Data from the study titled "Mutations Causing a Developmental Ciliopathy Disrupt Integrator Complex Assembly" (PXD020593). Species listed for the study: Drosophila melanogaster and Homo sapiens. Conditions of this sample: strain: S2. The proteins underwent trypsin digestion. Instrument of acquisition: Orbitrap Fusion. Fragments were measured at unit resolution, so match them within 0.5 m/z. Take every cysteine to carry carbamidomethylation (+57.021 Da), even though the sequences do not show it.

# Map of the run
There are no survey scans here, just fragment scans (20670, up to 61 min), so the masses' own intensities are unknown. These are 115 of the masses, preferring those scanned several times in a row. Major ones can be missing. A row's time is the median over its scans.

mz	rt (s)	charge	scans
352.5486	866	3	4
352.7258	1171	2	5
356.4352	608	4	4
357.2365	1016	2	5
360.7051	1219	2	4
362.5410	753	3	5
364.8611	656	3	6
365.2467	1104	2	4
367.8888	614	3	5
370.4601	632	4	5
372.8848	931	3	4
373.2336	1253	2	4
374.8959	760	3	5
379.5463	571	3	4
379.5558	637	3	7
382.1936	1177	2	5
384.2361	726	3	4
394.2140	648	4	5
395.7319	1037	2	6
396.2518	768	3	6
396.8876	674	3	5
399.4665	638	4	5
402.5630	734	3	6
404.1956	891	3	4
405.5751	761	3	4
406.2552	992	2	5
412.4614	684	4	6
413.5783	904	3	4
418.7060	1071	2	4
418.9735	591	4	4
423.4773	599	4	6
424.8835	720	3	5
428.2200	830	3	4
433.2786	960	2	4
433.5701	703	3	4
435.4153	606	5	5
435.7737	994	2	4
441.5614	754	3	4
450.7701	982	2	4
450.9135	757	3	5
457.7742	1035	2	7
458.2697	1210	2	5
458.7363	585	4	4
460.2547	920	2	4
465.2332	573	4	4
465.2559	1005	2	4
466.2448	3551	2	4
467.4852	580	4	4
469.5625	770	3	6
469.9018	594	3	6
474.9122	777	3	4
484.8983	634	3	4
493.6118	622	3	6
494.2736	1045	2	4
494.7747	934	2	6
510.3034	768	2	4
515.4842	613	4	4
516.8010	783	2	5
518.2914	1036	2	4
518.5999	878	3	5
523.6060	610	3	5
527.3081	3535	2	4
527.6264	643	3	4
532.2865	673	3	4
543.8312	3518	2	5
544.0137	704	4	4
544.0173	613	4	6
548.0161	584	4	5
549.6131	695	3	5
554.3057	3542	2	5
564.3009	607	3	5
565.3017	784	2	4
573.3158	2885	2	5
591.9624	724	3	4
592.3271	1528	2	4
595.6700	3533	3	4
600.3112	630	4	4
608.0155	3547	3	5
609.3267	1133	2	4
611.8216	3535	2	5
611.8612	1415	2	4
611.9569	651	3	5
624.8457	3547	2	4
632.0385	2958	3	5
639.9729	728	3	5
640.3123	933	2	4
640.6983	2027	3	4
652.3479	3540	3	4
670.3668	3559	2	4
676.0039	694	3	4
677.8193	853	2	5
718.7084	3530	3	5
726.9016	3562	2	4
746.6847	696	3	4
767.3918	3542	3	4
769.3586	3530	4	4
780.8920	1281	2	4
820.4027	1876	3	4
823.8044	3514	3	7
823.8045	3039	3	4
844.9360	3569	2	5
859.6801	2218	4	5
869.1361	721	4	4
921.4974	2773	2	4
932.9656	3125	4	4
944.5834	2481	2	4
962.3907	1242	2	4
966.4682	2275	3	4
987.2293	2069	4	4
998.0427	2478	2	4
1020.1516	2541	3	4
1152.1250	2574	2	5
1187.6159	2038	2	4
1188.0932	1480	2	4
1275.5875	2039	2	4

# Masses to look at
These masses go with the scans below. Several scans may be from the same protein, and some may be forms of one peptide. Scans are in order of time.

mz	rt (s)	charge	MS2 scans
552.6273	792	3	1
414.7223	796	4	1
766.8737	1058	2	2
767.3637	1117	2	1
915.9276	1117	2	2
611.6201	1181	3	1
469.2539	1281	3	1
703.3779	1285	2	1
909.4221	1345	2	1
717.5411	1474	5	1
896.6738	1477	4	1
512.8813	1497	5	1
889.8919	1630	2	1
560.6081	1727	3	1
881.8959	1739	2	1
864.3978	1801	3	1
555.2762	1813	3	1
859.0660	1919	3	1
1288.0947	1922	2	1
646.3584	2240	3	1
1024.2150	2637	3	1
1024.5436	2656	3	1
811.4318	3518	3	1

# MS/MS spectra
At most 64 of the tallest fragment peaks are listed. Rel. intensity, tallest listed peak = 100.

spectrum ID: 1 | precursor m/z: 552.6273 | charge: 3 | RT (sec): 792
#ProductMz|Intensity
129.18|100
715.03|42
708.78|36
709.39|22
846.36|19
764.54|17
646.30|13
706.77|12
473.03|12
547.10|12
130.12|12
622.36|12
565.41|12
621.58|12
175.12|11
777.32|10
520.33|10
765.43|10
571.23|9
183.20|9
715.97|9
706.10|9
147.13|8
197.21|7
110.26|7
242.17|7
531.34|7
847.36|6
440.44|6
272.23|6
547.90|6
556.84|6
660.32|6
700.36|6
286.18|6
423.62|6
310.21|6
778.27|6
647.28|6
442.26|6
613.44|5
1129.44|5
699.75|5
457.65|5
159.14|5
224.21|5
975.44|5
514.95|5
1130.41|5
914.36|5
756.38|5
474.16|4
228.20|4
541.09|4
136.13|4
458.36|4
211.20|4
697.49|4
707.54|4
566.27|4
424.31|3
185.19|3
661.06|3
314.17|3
Leading candidate: KVWLTNHMDEVKR, probability 99%
Source protein: DNA topoisomerase 2 (Top2, P15348)
What each peak is:
  159.14 W immonium
  175.12 y1
  211.20 b2-NH3
  228.20 b2
  286.18 y2-NH3
  440.44 b7(2+)
  457.65 y7(2+)
  514.95 y8(2+)
  531.34 y4
  565.41 y9(2+)
  621.58 y10(2+)
  646.30 y5
  647.28 y5+i
  706.10 y11-H2O(2+)
  715.03 y11(2+)
  764.54 y12(2+)
  777.32 y6
  778.27 y6+i
  914.36 y7
  1129.44 y9
  1130.41 y9+i

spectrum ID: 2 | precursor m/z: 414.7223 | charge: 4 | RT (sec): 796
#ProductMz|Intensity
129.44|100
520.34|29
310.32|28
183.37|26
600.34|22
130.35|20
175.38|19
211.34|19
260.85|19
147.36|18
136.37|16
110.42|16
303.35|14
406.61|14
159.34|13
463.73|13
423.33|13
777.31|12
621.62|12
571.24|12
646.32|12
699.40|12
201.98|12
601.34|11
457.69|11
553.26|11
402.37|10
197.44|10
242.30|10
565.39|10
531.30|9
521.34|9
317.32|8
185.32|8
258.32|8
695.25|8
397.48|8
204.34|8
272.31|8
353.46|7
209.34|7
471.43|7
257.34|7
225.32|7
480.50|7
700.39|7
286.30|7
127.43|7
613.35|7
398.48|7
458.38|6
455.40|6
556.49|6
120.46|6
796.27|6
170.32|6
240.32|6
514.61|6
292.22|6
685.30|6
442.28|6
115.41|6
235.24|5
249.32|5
The same neutral mass as scan 1, in a different charge state and at about the same time. Shared peaks include scan 1's y1, y4, y5, y6, y7(2+) and y9(2+).
Leading candidate: KVWLTNHMDEVKR, probability 99%
Source protein: DNA topoisomerase 2 (Top2, P15348)
What each peak is:
  159.34 W immonium
  175.38 y1
  201.98 y3(2+)
  286.30 y2-NH3
  303.35 y2
  402.37 y3
  457.69 y7(2+)
  531.30 y4
  565.39 y9(2+)
  646.32 y5
  777.31 y6

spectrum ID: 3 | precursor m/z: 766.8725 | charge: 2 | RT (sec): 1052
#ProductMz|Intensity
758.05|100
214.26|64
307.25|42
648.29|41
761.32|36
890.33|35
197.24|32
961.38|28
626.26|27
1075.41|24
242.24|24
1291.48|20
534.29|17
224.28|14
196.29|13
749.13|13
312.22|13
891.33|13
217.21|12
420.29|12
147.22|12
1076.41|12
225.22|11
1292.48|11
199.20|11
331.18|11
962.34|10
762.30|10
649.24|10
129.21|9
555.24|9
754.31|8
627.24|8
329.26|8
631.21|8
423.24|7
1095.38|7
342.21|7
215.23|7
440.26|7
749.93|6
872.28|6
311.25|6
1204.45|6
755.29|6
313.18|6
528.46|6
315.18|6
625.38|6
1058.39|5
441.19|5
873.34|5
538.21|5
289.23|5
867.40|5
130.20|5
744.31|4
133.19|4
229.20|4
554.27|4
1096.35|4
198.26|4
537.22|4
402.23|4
Leading candidate: QLSENAEINNLCK, probability 99%
Source protein: DNA topoisomerase 2 (Top2, P15348)
What each peak is:
  129.21 y1-H2O
  147.22 y1
  214.26 a2
  224.28 b2-H2O
  242.24 b2
  289.23 y2-H2O
  307.25 y2
  311.25 b3-H2O
  312.22 b3-NH3
  329.26 b3
  402.23 y3-H2O
  420.29 y3
  440.26 b4-H2O
  534.29 y4
  538.21 y9(2+)
  554.27 b5-H2O
  555.24 b5-NH3
  625.38 b6-H2O
  626.26 b6-NH3
  627.24 b6-NH3+i
  631.21 y5-NH3
  648.29 y5
  649.24 y5+i
  754.31 b7-H2O
  758.05 p-H2O(2+)
  761.32 y6
  762.30 y6+i
  867.40 b8-H2O
  872.28 y7-H2O
  890.33 y7
  891.33 y7+i
  961.38 y8
  962.34 y8+i
  1058.39 y9-NH3
  1075.41 y9
  1076.41 y9+i
  1095.38 b10-H2O
  1204.45 y10
  1291.48 y11
  1292.48 y11+i

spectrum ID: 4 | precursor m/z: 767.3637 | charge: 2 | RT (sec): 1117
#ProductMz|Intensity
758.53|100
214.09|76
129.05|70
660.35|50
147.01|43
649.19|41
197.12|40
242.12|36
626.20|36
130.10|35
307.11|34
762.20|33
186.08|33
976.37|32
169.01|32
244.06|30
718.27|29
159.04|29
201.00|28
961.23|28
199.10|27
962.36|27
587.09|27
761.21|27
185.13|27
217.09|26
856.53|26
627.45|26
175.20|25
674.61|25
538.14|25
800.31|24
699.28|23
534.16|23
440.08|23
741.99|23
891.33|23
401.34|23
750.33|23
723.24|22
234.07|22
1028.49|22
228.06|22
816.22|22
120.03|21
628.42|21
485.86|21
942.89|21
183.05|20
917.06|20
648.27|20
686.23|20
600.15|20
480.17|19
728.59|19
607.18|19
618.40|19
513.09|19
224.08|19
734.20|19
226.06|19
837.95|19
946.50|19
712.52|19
Compared with scan 3, this peptide measures about 0.98 Da heavier. Shared peaks include that scan's b2, y1, y2 and y4.
Leading candidate: QLSENAEIN(+0.98)NLCK, probability 90%; QLSENAEINN(+0.98)LCK, probability 5%
Source protein: DNA topoisomerase 2 (Top2, P15348)
What each peak is for the first candidate:
  129.05 y1-H2O
  147.01 y1
  214.09 a2
  224.08 b2-H2O
  242.12 b2
  307.11 y2
  440.08 b4-H2O
  534.16 y4
  626.20 b6-NH3
  649.19 y5
  758.53 p-H2O(2+)
  762.20 y6
  891.33 y7
  962.36 y8

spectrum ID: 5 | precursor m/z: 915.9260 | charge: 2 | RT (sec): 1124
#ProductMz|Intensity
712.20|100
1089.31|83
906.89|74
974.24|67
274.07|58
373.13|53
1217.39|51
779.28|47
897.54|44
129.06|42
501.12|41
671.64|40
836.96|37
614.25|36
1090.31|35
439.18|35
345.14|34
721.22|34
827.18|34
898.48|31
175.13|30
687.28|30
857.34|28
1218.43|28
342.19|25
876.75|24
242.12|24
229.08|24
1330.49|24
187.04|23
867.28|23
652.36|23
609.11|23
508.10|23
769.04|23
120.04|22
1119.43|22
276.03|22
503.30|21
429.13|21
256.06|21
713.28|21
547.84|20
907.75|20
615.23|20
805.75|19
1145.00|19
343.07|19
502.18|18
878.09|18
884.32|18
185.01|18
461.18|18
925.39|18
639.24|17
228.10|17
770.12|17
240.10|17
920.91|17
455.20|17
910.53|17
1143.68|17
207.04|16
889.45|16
Leading candidate: ASDVQIKDFN(+0.98)GTDYTR, probability 95%
Source protein: DNA topoisomerase 2 (Top2, P15348)
What each peak is:
  120.04 F immonium
  175.13 y1
  256.06 b3-H2O
  274.07 b3
  276.03 y2
  373.13 b4
  429.13 b8(2+)
  439.18 y3
  501.12 b5
  502.18 b5+i
  609.11 y10(2+)
  614.25 b6
  639.24 b12(2+)
  712.20 y6
  713.28 y6+i
  779.28 y13(2+)
  827.18 y7
  836.96 y14(2+)
  857.34 b8
  906.89 p-H2O(2+)
  974.24 y8
  1089.31 y9
  1090.31 y9+i
  1119.43 b10
  1217.39 y10
  1218.43 y10+i
  1330.49 y11

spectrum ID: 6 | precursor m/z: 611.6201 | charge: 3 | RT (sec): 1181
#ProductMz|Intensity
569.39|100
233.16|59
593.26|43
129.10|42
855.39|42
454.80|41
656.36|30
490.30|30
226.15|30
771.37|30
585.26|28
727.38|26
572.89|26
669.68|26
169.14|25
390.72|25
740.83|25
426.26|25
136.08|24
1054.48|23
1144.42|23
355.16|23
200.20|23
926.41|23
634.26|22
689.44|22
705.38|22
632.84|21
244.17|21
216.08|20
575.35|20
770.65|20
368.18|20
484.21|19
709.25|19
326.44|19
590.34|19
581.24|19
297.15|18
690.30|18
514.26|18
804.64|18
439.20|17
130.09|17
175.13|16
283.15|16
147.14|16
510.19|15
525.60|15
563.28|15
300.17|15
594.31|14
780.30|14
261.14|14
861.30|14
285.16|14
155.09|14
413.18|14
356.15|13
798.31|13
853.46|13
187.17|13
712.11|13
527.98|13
Leading candidate: M(+15.99)INGQEPSVMHPWYK, probability 95%
Source protein: DNA topoisomerase 2 (Top2, P15348)
What each peak is:
  129.10 y1-H2O
  136.08 Y immonium
  147.14 y1
  233.16 a2
  261.14 b2
  572.89 y9(2+)
  575.35 y4-H2O
  593.26 y4
  594.31 y4+i
  669.68 b12(2+)
  689.44 b6
  855.39 b8-H2O
  861.30 y6
  1144.42 y9

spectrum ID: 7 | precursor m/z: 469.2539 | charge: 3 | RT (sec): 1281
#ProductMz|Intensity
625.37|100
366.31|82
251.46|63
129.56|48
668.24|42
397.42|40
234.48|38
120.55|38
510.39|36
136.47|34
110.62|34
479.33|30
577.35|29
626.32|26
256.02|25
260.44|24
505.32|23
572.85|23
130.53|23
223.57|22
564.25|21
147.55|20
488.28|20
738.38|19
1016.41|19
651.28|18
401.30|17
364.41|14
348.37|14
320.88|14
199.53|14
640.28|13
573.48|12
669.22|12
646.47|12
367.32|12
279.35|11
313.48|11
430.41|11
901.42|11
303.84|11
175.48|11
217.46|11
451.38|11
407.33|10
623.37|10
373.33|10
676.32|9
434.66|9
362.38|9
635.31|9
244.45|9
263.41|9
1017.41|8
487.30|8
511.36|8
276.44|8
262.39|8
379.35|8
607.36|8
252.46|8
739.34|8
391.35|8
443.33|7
Leading candidate: NFKDYIDLHIK, probability 99%
Source protein: DNA topoisomerase 2 (Top2, P15348)
What each peak is:
  260.44 y2
  313.48 y5(2+)
  362.38 a3
  373.33 b3-NH3
  379.35 y3-H2O
  391.35 b6(2+)
  397.42 y3
  451.38 y7(2+)
  487.30 b4-H2O
  488.28 b4-NH3
  505.32 b4 or b8(2+)
  510.39 y4
  511.36 y4+i
  572.85 y9(2+)
  607.36 y5-H2O
  625.37 y5
  626.32 y5+i
  646.47 y10(2+)
  668.24 b5
  669.22 b5+i
  738.38 y6
  739.34 y6+i
  901.42 y7
  1016.41 y8
  1017.41 y8+i

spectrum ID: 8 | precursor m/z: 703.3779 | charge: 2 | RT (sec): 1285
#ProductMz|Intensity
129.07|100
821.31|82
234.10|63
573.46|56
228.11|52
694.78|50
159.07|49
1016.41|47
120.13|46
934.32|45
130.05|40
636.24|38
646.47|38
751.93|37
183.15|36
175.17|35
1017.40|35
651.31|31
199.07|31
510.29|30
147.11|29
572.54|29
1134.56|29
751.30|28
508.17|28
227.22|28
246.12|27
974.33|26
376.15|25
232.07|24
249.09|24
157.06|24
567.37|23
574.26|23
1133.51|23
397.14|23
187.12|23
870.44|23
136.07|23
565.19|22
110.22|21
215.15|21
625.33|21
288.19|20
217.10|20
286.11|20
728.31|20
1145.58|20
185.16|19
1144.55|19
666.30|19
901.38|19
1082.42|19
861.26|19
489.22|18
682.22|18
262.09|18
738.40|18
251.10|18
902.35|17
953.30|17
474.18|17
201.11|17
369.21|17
Same neutral mass as scan 7, at another charge and at about the same time. Shared peaks include scan 7's y3, y4, y5, y6, y7, y8 and y10(2+).
Leading candidate: NFKDYIDLHIK, probability 99%
Source protein: DNA topoisomerase 2 (Top2, P15348)
What each peak is:
  110.22 H immonium
  120.13 F immonium
  129.07 y1-H2O
  136.07 Y immonium
  147.11 y1
  234.10 a2
  262.09 b2
  397.14 y3
  510.29 y4
  625.33 y5
  646.47 y10(2+)
  738.40 y6
  901.38 y7
  1016.41 y8
  1017.40 y8+i
  1144.55 y9

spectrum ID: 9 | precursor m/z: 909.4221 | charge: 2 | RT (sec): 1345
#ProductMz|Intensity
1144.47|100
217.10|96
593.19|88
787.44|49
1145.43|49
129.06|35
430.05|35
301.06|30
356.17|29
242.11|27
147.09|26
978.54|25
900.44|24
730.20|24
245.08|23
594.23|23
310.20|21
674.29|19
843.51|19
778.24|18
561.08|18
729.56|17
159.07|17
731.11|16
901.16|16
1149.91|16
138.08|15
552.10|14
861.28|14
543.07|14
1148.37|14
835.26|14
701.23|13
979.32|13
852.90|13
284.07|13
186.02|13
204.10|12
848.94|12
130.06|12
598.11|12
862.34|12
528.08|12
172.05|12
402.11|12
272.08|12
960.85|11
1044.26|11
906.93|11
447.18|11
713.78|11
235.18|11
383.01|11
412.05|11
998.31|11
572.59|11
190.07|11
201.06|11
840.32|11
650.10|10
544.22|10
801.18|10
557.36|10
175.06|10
Against scan 6, this peptide measures about 15.01 Da lighter. The peaks in common include scan 6's y1, y4, y6 and y9. Moved by the same mass: that scan's b6 to 674.29.
Leading candidate: MIN(+0.98)GQEPSVMHPWYK, probability 98%
Source protein: DNA topoisomerase 2 (Top2, P15348)
What each peak is:
  129.06 y1-H2O
  147.09 y1
  159.07 W immonium
  217.10 a2
  245.08 b2
  310.20 y2
  528.08 b5-NH3
  593.19 y4
  594.23 y4+i
  674.29 b6
  730.20 y5
  787.44 y13(2+)
  840.32 b8-H2O
  861.28 y6
  900.44 p-H2O(2+)
  1144.47 y9
  1145.43 y9+i

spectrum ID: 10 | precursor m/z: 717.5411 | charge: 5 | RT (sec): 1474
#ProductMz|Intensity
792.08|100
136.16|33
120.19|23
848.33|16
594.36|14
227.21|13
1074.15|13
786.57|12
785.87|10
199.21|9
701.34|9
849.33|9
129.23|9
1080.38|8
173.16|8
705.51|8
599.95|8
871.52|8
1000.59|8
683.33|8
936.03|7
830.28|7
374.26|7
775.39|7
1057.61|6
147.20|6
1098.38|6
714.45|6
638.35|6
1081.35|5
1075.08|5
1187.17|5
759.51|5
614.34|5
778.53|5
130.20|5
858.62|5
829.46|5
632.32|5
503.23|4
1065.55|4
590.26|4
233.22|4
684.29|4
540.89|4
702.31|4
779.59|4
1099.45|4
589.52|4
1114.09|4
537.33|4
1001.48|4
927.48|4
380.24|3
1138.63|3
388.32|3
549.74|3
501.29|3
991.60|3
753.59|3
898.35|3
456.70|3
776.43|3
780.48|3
Leading candidate: KNEELSFYSLPEFEEWKNDTANHHTYNIK, probability 99%
Source protein: DNA topoisomerase 2 (Top2, P15348)
What each peak is:
  120.19 F immonium
  129.23 y1-H2O
  136.16 Y immonium
  147.20 y1
  374.26 y3
  501.29 b4
  537.33 y4
  599.95 y10(2+)
  614.34 b5
  638.35 y5
  683.33 b6-H2O
  701.34 b6
  702.31 b6+i
  775.39 y6
  776.43 y6+i
  785.87 y19-H2O(3+)
  792.08 y19(3+)
  848.33 b7
  849.33 b7+i
  871.52 y14(2+)
  936.03 y15(2+)
  1000.59 y16(2+)
  1074.15 y17(2+)
  1080.38 b9-H2O or y9-NH3
  1098.38 b9
  1099.45 b9+i
  1138.63 y18(2+)
  1187.17 y19(2+)

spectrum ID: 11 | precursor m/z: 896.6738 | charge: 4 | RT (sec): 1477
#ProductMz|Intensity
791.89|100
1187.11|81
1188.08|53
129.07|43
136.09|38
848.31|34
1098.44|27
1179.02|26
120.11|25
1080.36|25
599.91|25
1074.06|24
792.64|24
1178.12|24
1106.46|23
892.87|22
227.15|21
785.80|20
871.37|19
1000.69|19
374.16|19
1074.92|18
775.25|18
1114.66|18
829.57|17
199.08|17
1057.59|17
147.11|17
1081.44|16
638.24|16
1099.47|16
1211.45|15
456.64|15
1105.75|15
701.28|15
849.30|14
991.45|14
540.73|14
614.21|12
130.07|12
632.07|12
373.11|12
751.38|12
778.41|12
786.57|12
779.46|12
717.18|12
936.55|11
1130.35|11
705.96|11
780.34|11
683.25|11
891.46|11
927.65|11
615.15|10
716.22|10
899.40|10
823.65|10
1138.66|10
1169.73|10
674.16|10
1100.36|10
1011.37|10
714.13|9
The same neutral mass as scan 10, at another charge and at about the same time. Shared peaks include scan 10's y6, y10(2+), y14(2+), y16(2+), y17(2+), y18(2+), y19(2+) and y19(3+).
Leading candidate: KNEELSFYSLPEFEEWKNDTANHHTYNIK, probability 99%
Source protein: DNA topoisomerase 2 (Top2, P15348)
What each peak is:
  120.11 F immonium
  129.07 y1-H2O
  136.09 Y immonium
  147.11 y1
  374.16 y3
  456.64 y7(2+)
  599.91 y10(2+)
  614.21 b5
  638.24 y5
  683.25 b6-H2O
  701.28 b6
  775.25 y6
  778.41 y13(2+)
  791.89 y19(3+)
  848.31 b7
  849.30 b7+i
  871.37 y14(2+)
  1000.69 y16(2+)
  1011.37 b8
  1074.06 y17(2+)
  1080.36 b9-H2O or y9-NH3
  1098.44 b9
  1099.47 b9+i
  1114.66 y27(3+)
  1138.66 y18(2+)
  1187.11 y19(2+)
  1211.45 b10

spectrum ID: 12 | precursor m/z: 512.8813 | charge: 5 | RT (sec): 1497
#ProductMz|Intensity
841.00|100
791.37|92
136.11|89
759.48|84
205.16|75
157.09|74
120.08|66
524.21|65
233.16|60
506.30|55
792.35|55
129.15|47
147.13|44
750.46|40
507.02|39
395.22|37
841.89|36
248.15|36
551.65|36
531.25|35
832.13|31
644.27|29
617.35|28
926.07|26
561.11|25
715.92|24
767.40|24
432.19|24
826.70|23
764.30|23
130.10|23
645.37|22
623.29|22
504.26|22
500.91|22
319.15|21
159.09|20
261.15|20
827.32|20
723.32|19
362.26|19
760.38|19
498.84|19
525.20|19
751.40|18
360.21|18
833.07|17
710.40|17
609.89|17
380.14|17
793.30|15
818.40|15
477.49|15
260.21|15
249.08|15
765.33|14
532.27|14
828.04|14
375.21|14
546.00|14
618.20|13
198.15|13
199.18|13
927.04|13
Leading candidate: KSQLEHILLRPDSYIGSVEFTK, probability 99%
Source protein: DNA topoisomerase 2 (Top2, P15348)
What each peak is:
  120.08 F immonium
  129.15 y1-H2O
  136.11 Y immonium
  147.13 y1
  198.15 b2-H2O or y3(2+)
  248.15 y2
  362.26 b6(2+)
  395.22 y3
  524.21 y4
  525.20 y4+i
  609.89 b10(2+)
  623.29 y5 or y11(2+)
  710.40 y6
  715.92 b12(2+)
  723.32 b6
  759.48 b13(2+)
  767.40 y7
  818.40 b7-H2O
  832.13 b14-H2O(2+)
  841.00 b14(2+)
  926.07 b16(2+)

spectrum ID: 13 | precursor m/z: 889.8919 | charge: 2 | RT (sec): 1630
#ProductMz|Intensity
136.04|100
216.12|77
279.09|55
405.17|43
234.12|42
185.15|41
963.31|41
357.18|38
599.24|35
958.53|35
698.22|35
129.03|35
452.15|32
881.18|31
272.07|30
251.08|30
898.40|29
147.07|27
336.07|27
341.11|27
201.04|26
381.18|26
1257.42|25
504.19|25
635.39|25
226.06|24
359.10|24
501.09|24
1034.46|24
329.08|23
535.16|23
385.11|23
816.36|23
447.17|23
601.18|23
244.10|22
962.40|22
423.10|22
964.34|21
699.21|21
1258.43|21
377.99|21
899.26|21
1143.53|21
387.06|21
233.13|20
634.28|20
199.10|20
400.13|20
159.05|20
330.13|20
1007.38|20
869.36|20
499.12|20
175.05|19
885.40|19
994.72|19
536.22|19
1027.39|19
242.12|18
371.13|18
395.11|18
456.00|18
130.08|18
Leading candidate: YDGSVDDESIVM(+15.99)AFSK, probability 99%
Source protein: DNA topoisomerase 2 (Top2, P15348)
What each peak is:
  129.03 y1-H2O
  147.07 y1
  216.12 y2-H2O
  234.12 y2
  251.08 a2
  279.09 b2
  336.07 b3
  381.18 y3
  395.11 a4
  405.17 b4-H2O
  423.10 b4
  452.15 y4
  504.19 b5-H2O
  599.24 y5
  698.22 y6
  898.40 y8
  899.26 y8+i
  1027.39 y9
  1257.42 y11
  1258.43 y11+i

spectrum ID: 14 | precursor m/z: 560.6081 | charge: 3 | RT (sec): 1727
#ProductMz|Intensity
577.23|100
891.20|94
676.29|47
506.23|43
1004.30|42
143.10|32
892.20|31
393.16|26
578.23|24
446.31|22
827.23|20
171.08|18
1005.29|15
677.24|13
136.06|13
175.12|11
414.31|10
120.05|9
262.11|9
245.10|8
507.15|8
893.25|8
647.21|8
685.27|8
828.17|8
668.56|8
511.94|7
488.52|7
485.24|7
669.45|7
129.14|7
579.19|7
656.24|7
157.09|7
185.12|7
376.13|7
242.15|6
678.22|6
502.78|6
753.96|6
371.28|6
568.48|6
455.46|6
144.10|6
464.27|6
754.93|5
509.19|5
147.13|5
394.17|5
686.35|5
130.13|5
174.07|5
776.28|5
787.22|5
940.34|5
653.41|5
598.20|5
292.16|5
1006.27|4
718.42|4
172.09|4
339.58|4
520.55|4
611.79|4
Leading candidate: M(+15.99)DRLDEDIVALMSR, probability 99%
Source protein: DNA topoisomerase 2 (Top2, P15348)
What each peak is:
  120.05 a1
  157.09 y1-H2O
  175.12 y1
  245.10 y2-NH3
  262.11 y2
  376.13 y3-NH3
  393.16 y3
  394.17 y3+i
  446.31 b7(2+)
  502.78 b8(2+)
  506.23 y4
  507.15 y4+i
  577.23 y5
  578.23 y5+i
  647.21 b5
  676.29 y6
  677.24 y6+i
  776.28 b6
  891.20 b7
  892.20 b7+i
  1004.30 b8
  1005.29 b8+i

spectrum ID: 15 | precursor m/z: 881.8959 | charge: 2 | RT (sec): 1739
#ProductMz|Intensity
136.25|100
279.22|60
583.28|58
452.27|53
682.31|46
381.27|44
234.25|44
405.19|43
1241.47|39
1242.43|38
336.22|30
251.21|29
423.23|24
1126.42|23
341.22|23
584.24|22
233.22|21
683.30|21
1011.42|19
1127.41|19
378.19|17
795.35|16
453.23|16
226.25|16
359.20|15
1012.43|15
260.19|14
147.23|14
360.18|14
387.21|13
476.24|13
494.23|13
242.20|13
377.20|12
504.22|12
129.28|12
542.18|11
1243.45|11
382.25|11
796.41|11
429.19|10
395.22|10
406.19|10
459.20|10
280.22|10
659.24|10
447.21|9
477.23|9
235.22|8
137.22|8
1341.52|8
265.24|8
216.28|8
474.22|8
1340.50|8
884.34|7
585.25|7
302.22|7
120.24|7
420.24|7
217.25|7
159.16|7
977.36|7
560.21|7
Against scan 13, this peptide measures about 15.99 Da lighter. Shared peaks include scan 13's b2, b3, b4, y1, y2, y3 and y4. Shifted by that mass: scan 13's y5 to 583.28, y6 to 682.31, y9 to 1011.42, y11 to 1241.47.
Leading candidate: YDGSVDDESIVMAFSK, probability 99%
Source protein: DNA topoisomerase 2 (Top2, P15348)
What each peak is:
  120.24 F immonium
  147.23 y1
  234.25 y2
  251.21 a2
  279.22 b2
  336.22 b3
  381.27 y3
  382.25 y3+i
  395.22 a4
  405.19 b4-H2O
  406.19 b4-H2O+i
  423.23 b4
  452.27 y4
  453.23 y4+i
  494.23 a5
  504.22 b5-H2O
  583.28 y5
  584.24 y5+i
  682.31 y6
  683.30 y6+i
  795.35 y7
  796.41 y7+i
  1011.42 y9
  1012.43 y9+i
  1126.42 y10
  1127.41 y10+i
  1241.47 y11
  1242.43 y11+i
  1340.50 y12

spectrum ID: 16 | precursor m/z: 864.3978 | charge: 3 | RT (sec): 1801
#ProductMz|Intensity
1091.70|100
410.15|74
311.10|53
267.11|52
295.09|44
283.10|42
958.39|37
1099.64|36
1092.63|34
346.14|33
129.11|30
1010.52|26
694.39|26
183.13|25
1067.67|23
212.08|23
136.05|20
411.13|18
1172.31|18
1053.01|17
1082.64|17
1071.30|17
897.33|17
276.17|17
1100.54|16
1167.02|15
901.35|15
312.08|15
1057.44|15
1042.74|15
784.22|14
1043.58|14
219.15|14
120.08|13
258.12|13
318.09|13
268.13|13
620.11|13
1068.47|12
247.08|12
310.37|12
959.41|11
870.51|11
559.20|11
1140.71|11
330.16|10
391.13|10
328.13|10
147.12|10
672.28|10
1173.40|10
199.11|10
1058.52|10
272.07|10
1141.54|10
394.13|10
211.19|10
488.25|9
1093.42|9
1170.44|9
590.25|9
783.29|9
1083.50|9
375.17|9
Leading candidate: M(+15.99)YVPTMIFGHLLTSSNYNDDEK, probability 90%; MYVPTM(+15.99)IFGHLLTSSNYNDDEK, probability 10%
Source protein: DNA topoisomerase 2 (Top2, P15348)
What each peak is for the first candidate:
  120.08 F immonium
  129.11 y1-H2O
  136.05 Y immonium
  147.12 y1
  258.12 y2-H2O
  276.17 y2
  283.10 a2
  311.10 b2
  391.13 y3
  410.15 b3
  411.13 b3+i
  590.25 b5-H2O
  620.11 y5
  783.29 y6
  870.51 y15(2+)
  897.33 y7
  1071.30 y9
  1082.64 y19-H2O(2+)
  1091.70 y19(2+)
  1172.31 y10
  1173.40 y10+i

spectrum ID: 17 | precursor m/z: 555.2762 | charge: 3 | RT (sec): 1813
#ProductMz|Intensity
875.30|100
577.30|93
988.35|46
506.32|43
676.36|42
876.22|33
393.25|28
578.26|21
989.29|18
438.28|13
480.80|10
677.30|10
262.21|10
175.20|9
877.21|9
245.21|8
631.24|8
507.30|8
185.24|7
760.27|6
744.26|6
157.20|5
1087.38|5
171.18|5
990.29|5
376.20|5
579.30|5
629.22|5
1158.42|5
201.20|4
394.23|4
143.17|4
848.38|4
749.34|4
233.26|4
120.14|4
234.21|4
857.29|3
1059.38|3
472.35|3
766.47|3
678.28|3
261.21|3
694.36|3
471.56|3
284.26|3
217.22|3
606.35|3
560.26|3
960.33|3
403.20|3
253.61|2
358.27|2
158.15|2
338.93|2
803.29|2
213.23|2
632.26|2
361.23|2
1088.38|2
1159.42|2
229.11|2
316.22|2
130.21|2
Relative to scan 14, the neutral mass is about 16.00 Da lighter. Shared peaks include scan 14's y1, y2, y3, y4, y5 and y6. Shifted by that mass, divided by the ion's charge: scan 14's b6 to 760.27, b7 to 875.30, b7(2+) to 438.28, b8 to 988.35.
Leading candidate: MDRLDEDIVALMSR, probability 99%
Source protein: DNA topoisomerase 2 (Top2, P15348)
What each peak is:
  175.20 y1
  229.11 b2-H2O
  245.21 y2-NH3
  262.21 y2
  393.25 y3
  394.23 y3+i
  403.20 b3
  438.28 b7(2+)
  506.32 y4
  507.30 y4+i
  560.26 y5-NH3
  577.30 y5
  578.26 y5+i
  631.24 b5 or y11(2+)
  676.36 y6
  677.30 y6+i
  760.27 b6
  857.29 b7-H2O
  875.30 b7
  876.22 b7+i
  988.35 b8
  989.29 b8+i
  1087.38 b9
  1088.38 b9+i
  1158.42 b10
  1159.42 b10+i

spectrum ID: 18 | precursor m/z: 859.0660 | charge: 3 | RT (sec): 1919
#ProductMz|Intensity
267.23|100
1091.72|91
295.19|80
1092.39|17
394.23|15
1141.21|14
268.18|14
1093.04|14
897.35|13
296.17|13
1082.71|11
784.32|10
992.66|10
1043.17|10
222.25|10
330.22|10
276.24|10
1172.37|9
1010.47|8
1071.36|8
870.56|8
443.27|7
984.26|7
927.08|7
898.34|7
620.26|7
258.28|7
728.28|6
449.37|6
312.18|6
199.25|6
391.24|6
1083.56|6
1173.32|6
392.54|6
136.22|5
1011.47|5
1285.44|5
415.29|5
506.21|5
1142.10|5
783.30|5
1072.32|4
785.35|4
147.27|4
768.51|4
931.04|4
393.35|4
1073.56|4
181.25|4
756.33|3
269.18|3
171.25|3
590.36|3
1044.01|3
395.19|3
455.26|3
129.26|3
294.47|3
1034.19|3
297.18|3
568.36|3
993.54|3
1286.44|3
Compared with scan 16, this peptide measures about 16.00 Da lighter. The peaks in common include that scan's y3, y5, y6, y7, y9, y10, y15(2+) and y19(2+). Shifted by that mass: that scan's b2 to 295.19, b3 to 394.23.
Leading candidate: MYVPTMIFGHLLTSSNYNDDEK, probability 99%
Source protein: DNA topoisomerase 2 (Top2, P15348)
What each peak is:
  136.22 Y immonium
  147.27 y1
  267.23 a2
  276.24 y2
  295.19 b2
  391.24 y3
  394.23 b3
  395.19 b3+i
  449.37 y7(2+)
  506.21 y4
  620.26 y5
  768.51 y13(2+)
  783.30 y6
  870.56 y15(2+)
  897.35 y7
  898.34 y7+i
  927.08 y16(2+)
  992.66 y17(2+)
  1043.17 y18(2+)
  1071.36 y9
  1072.32 y9+i
  1082.71 y19-H2O(2+)
  1091.72 y19(2+)
  1093.04 b19(2+)
  1141.21 y20(2+)
  1172.37 y10
  1173.32 y10+i
  1285.44 y11
  1286.44 y11+i

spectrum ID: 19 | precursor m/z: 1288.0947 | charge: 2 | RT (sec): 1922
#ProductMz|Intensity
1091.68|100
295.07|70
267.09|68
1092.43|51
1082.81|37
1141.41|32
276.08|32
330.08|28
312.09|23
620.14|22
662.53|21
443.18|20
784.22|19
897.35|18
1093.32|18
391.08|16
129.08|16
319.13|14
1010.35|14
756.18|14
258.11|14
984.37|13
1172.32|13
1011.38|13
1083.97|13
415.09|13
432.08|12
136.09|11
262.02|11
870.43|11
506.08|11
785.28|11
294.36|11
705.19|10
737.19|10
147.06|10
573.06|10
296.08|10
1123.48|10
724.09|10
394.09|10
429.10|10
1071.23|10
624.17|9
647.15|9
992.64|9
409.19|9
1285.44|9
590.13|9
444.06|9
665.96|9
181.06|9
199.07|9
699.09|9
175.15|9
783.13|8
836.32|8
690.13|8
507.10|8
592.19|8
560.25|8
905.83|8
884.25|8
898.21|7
Same neutral mass as scan 18, at another charge and at about the same time. Recurring here: that scan's y6, y7, y9, y10, y11, y15(2+), y17(2+) and y19(2+).
Leading candidate: MYVPTMIFGHLLTSSNYNDDEK, probability 99%
Source protein: DNA topoisomerase 2 (Top2, P15348)
What each peak is:
  129.08 y1-H2O
  136.09 Y immonium
  147.06 y1
  258.11 y2-H2O
  267.09 a2
  276.08 y2
  295.07 b2
  391.08 y3
  394.09 b3
  506.08 y4
  592.19 b5
  620.14 y5
  705.19 b6-H2O
  783.13 y6
  836.32 b7
  870.43 y15(2+)
  897.35 y7
  898.21 y7+i
  984.37 y8
  992.64 y17(2+)
  1071.23 y9
  1091.68 y19(2+)
  1141.41 y20(2+) or b20-H2O(2+)
  1172.32 y10
  1285.44 y11

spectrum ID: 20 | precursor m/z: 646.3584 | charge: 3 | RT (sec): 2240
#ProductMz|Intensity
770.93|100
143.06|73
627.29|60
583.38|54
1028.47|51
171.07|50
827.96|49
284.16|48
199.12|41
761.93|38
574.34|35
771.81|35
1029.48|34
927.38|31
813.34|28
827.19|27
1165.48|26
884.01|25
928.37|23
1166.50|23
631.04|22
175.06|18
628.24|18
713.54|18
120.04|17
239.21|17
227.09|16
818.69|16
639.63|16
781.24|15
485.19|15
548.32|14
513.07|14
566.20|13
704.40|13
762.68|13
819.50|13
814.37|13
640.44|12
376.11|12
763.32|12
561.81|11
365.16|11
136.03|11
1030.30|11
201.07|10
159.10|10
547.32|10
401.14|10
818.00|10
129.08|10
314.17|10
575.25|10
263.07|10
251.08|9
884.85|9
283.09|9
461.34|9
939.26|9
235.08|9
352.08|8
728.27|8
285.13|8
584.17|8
Leading candidate: GLLIN(+0.98)FIHTNWPELLR, probability 90%; GLLINFIHTN(+0.98)WPELLR, probability 5%
Source protein: DNA topoisomerase 2 (Top2, P15348)
What each peak is for the first candidate:
  120.04 F immonium
  143.06 a2
  159.10 W immonium
  171.07 b2
  175.06 y1
  199.12 b4(2+)
  201.07 y3(2+)
  284.16 b3
  314.17 y5(2+)
  401.14 y3
  574.34 y9-H2O(2+)
  583.38 y9(2+)
  627.29 y5
  628.24 y5+i
  704.40 b12(2+) or y11-H2O(2+)
  713.54 y11(2+)
  761.93 y12-H2O(2+)
  770.93 y12(2+)
  813.34 y6
  814.37 y6+i
  884.01 y14(2+)
  927.38 y7
  928.37 y7+i
  1028.47 y8
  1029.48 y8+i
  1165.48 y9
  1166.50 y9+i

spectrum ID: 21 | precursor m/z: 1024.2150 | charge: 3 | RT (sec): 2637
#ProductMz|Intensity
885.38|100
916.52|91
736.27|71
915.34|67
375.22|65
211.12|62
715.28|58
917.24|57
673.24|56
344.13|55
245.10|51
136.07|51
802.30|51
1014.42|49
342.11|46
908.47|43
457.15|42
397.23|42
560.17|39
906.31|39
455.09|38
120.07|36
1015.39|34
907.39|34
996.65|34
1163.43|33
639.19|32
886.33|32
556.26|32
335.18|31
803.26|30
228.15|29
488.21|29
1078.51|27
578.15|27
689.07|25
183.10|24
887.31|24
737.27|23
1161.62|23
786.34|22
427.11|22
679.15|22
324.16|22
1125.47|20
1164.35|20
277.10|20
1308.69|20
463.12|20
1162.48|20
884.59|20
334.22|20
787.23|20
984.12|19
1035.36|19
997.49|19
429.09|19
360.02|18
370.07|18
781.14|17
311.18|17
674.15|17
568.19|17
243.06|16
Leading candidate: IEPLWYLPIIPM(+15.99)VLVNGAEGIGTGWSTK, probability 99%
Source protein: DNA topoisomerase 2 (Top2, P15348)
What each peak is:
  136.07 Y immonium
  243.06 b2
  335.18 y3
  578.15 y5
  639.19 b5
  679.15 y6
  689.07 y14(2+)
  736.27 y7
  737.27 y7+i
  802.30 b6
  803.26 b6+i
  906.31 y9
  915.34 b7
  917.24 y18(2+)
  1035.36 y10
  1078.51 y21(2+)
  1125.47 b9
  1163.43 y12
  1164.35 y12+i

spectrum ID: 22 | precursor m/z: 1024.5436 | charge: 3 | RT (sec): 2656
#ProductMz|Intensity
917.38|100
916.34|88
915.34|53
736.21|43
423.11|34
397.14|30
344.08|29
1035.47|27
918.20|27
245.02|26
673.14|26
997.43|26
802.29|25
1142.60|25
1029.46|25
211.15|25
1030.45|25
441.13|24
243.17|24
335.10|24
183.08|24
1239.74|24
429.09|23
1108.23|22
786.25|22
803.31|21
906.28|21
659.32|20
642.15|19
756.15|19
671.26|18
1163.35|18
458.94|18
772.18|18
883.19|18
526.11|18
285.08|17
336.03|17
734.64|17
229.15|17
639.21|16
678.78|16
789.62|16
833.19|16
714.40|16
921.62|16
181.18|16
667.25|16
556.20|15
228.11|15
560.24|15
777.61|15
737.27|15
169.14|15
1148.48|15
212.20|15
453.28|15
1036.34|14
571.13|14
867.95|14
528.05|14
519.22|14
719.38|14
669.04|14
Against scan 21, this peptide measures about 0.99 Da heavier. Shared peaks include scan 21's b6, b7, y3, y7, y9, y10, y12 and y18(2+).
Leading candidate: IEPLWYLPIIPM(+15.99)VLVN(+0.98)GAEGIGTGWSTK, probability 85%
Source protein: DNA topoisomerase 2 (Top2, P15348)
What each peak is:
  243.17 b2
  335.10 y3
  453.28 b4
  560.24 y5-H2O
  639.21 b5
  736.21 y7
  737.27 y7+i
  802.29 b6
  906.28 y9
  915.34 b7
  917.38 y18(2+)
  1035.47 y10
  1036.34 y10+i
  1163.35 y12

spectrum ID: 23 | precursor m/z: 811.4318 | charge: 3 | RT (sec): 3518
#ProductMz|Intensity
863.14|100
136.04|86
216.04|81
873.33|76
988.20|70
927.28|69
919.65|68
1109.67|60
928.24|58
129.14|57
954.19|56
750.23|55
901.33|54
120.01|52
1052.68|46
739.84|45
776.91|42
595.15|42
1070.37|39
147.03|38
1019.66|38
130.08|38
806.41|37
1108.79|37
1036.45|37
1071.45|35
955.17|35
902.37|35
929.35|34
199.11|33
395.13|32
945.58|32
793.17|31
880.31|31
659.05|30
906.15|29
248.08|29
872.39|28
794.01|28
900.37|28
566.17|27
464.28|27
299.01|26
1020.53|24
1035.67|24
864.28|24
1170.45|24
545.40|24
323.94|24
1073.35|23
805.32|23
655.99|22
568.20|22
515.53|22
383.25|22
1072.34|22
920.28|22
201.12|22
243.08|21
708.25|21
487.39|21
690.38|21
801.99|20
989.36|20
Relative to scan 12, this peptide measures about 128.10 Da lighter. Shared peaks include that scan's y1, y2 and y3. Shifted by that mass, divided by the ion's charge: scan 12's b6 to 595.15 (b5 here), b14(2+) to 776.91 (b13(2+) here).
Leading candidate: SQLEHILLRPDSYIGSVEFTK, probability 99%
Source protein: DNA topoisomerase 2 (Top2, P15348)
What each peak is:
  120.01 F immonium
  136.04 Y immonium
  147.03 y1
  216.04 b2
  248.08 y2
  395.13 y3
  566.17 y10(2+)
  595.15 b5
  659.05 y17(3+)
  690.38 b6-H2O
  708.25 b6
  739.84 y19(3+)
  750.23 y13(2+)
  776.91 b13(2+)
  805.32 p-H2O(3+)
  806.41 y14(2+)
  863.14 y15(2+)
  880.31 y8
  919.65 y16(2+)
  988.20 y17(2+)
  1019.66 b18(2+)
  1052.68 y18(2+)

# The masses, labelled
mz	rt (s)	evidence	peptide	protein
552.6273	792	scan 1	KVWLTNHMDEVKR	Top2
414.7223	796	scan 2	KVWLTNHMDEVKR	Top2
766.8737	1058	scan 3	QLSENAEINNLCK	Top2
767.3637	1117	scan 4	QLSENAEIN(+0.98)NLCK (site uncertain)	Top2
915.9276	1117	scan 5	ASDVQIKDFN(+0.98)GTDYTR	Top2
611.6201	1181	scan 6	M(+15.99)INGQEPSVMHPWYK	Top2
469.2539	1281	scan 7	NFKDYIDLHIK	Top2
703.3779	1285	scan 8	NFKDYIDLHIK	Top2
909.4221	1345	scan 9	MIN(+0.98)GQEPSVMHPWYK	Top2
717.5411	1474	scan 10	KNEELSFYSLPEFEEWKNDTANHHTYNIK	Top2
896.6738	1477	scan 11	KNEELSFYSLPEFEEWKNDTANHHTYNIK	Top2
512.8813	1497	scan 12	KSQLEHILLRPDSYIGSVEFTK	Top2
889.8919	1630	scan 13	YDGSVDDESIVM(+15.99)AFSK	Top2
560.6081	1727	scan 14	M(+15.99)DRLDEDIVALMSR	Top2
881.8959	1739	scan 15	YDGSVDDESIVMAFSK	Top2
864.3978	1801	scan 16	M(+15.99)YVPTMIFGHLLTSSNYNDDEK (site uncertain)	Top2
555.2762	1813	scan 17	MDRLDEDIVALMSR	Top2
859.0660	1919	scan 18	MYVPTMIFGHLLTSSNYNDDEK	Top2
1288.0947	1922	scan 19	MYVPTMIFGHLLTSSNYNDDEK	Top2
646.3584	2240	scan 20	GLLIN(+0.98)FIHTNWPELLR (site uncertain)	Top2
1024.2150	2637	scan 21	IEPLWYLPIIPM(+15.99)VLVNGAEGIGTGWSTK	Top2
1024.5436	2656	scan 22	IEPLWYLPIIPM(+15.99)VLVN(+0.98)GAEGIGTGWSTK	Top2
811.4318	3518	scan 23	SQLEHILLRPDSYIGSVEFTK	Top2

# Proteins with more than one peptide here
- Scans 1, 2, 3, 4, 5, 6, 7, 8, 9, 10, 11, 12, 13, 14, 15, 16, 17, 18, 19, 20, 21, 22 and 23: 13 peptides of DNA topoisomerase 2 (Top2, P15348). These scans cover residues 17-38, 116-137, 182-197, 209-222, 247-257, 480-492, 531-546, 563-591, 620-635, 642-654, 816-843 and 859-873 of its 1447 residues.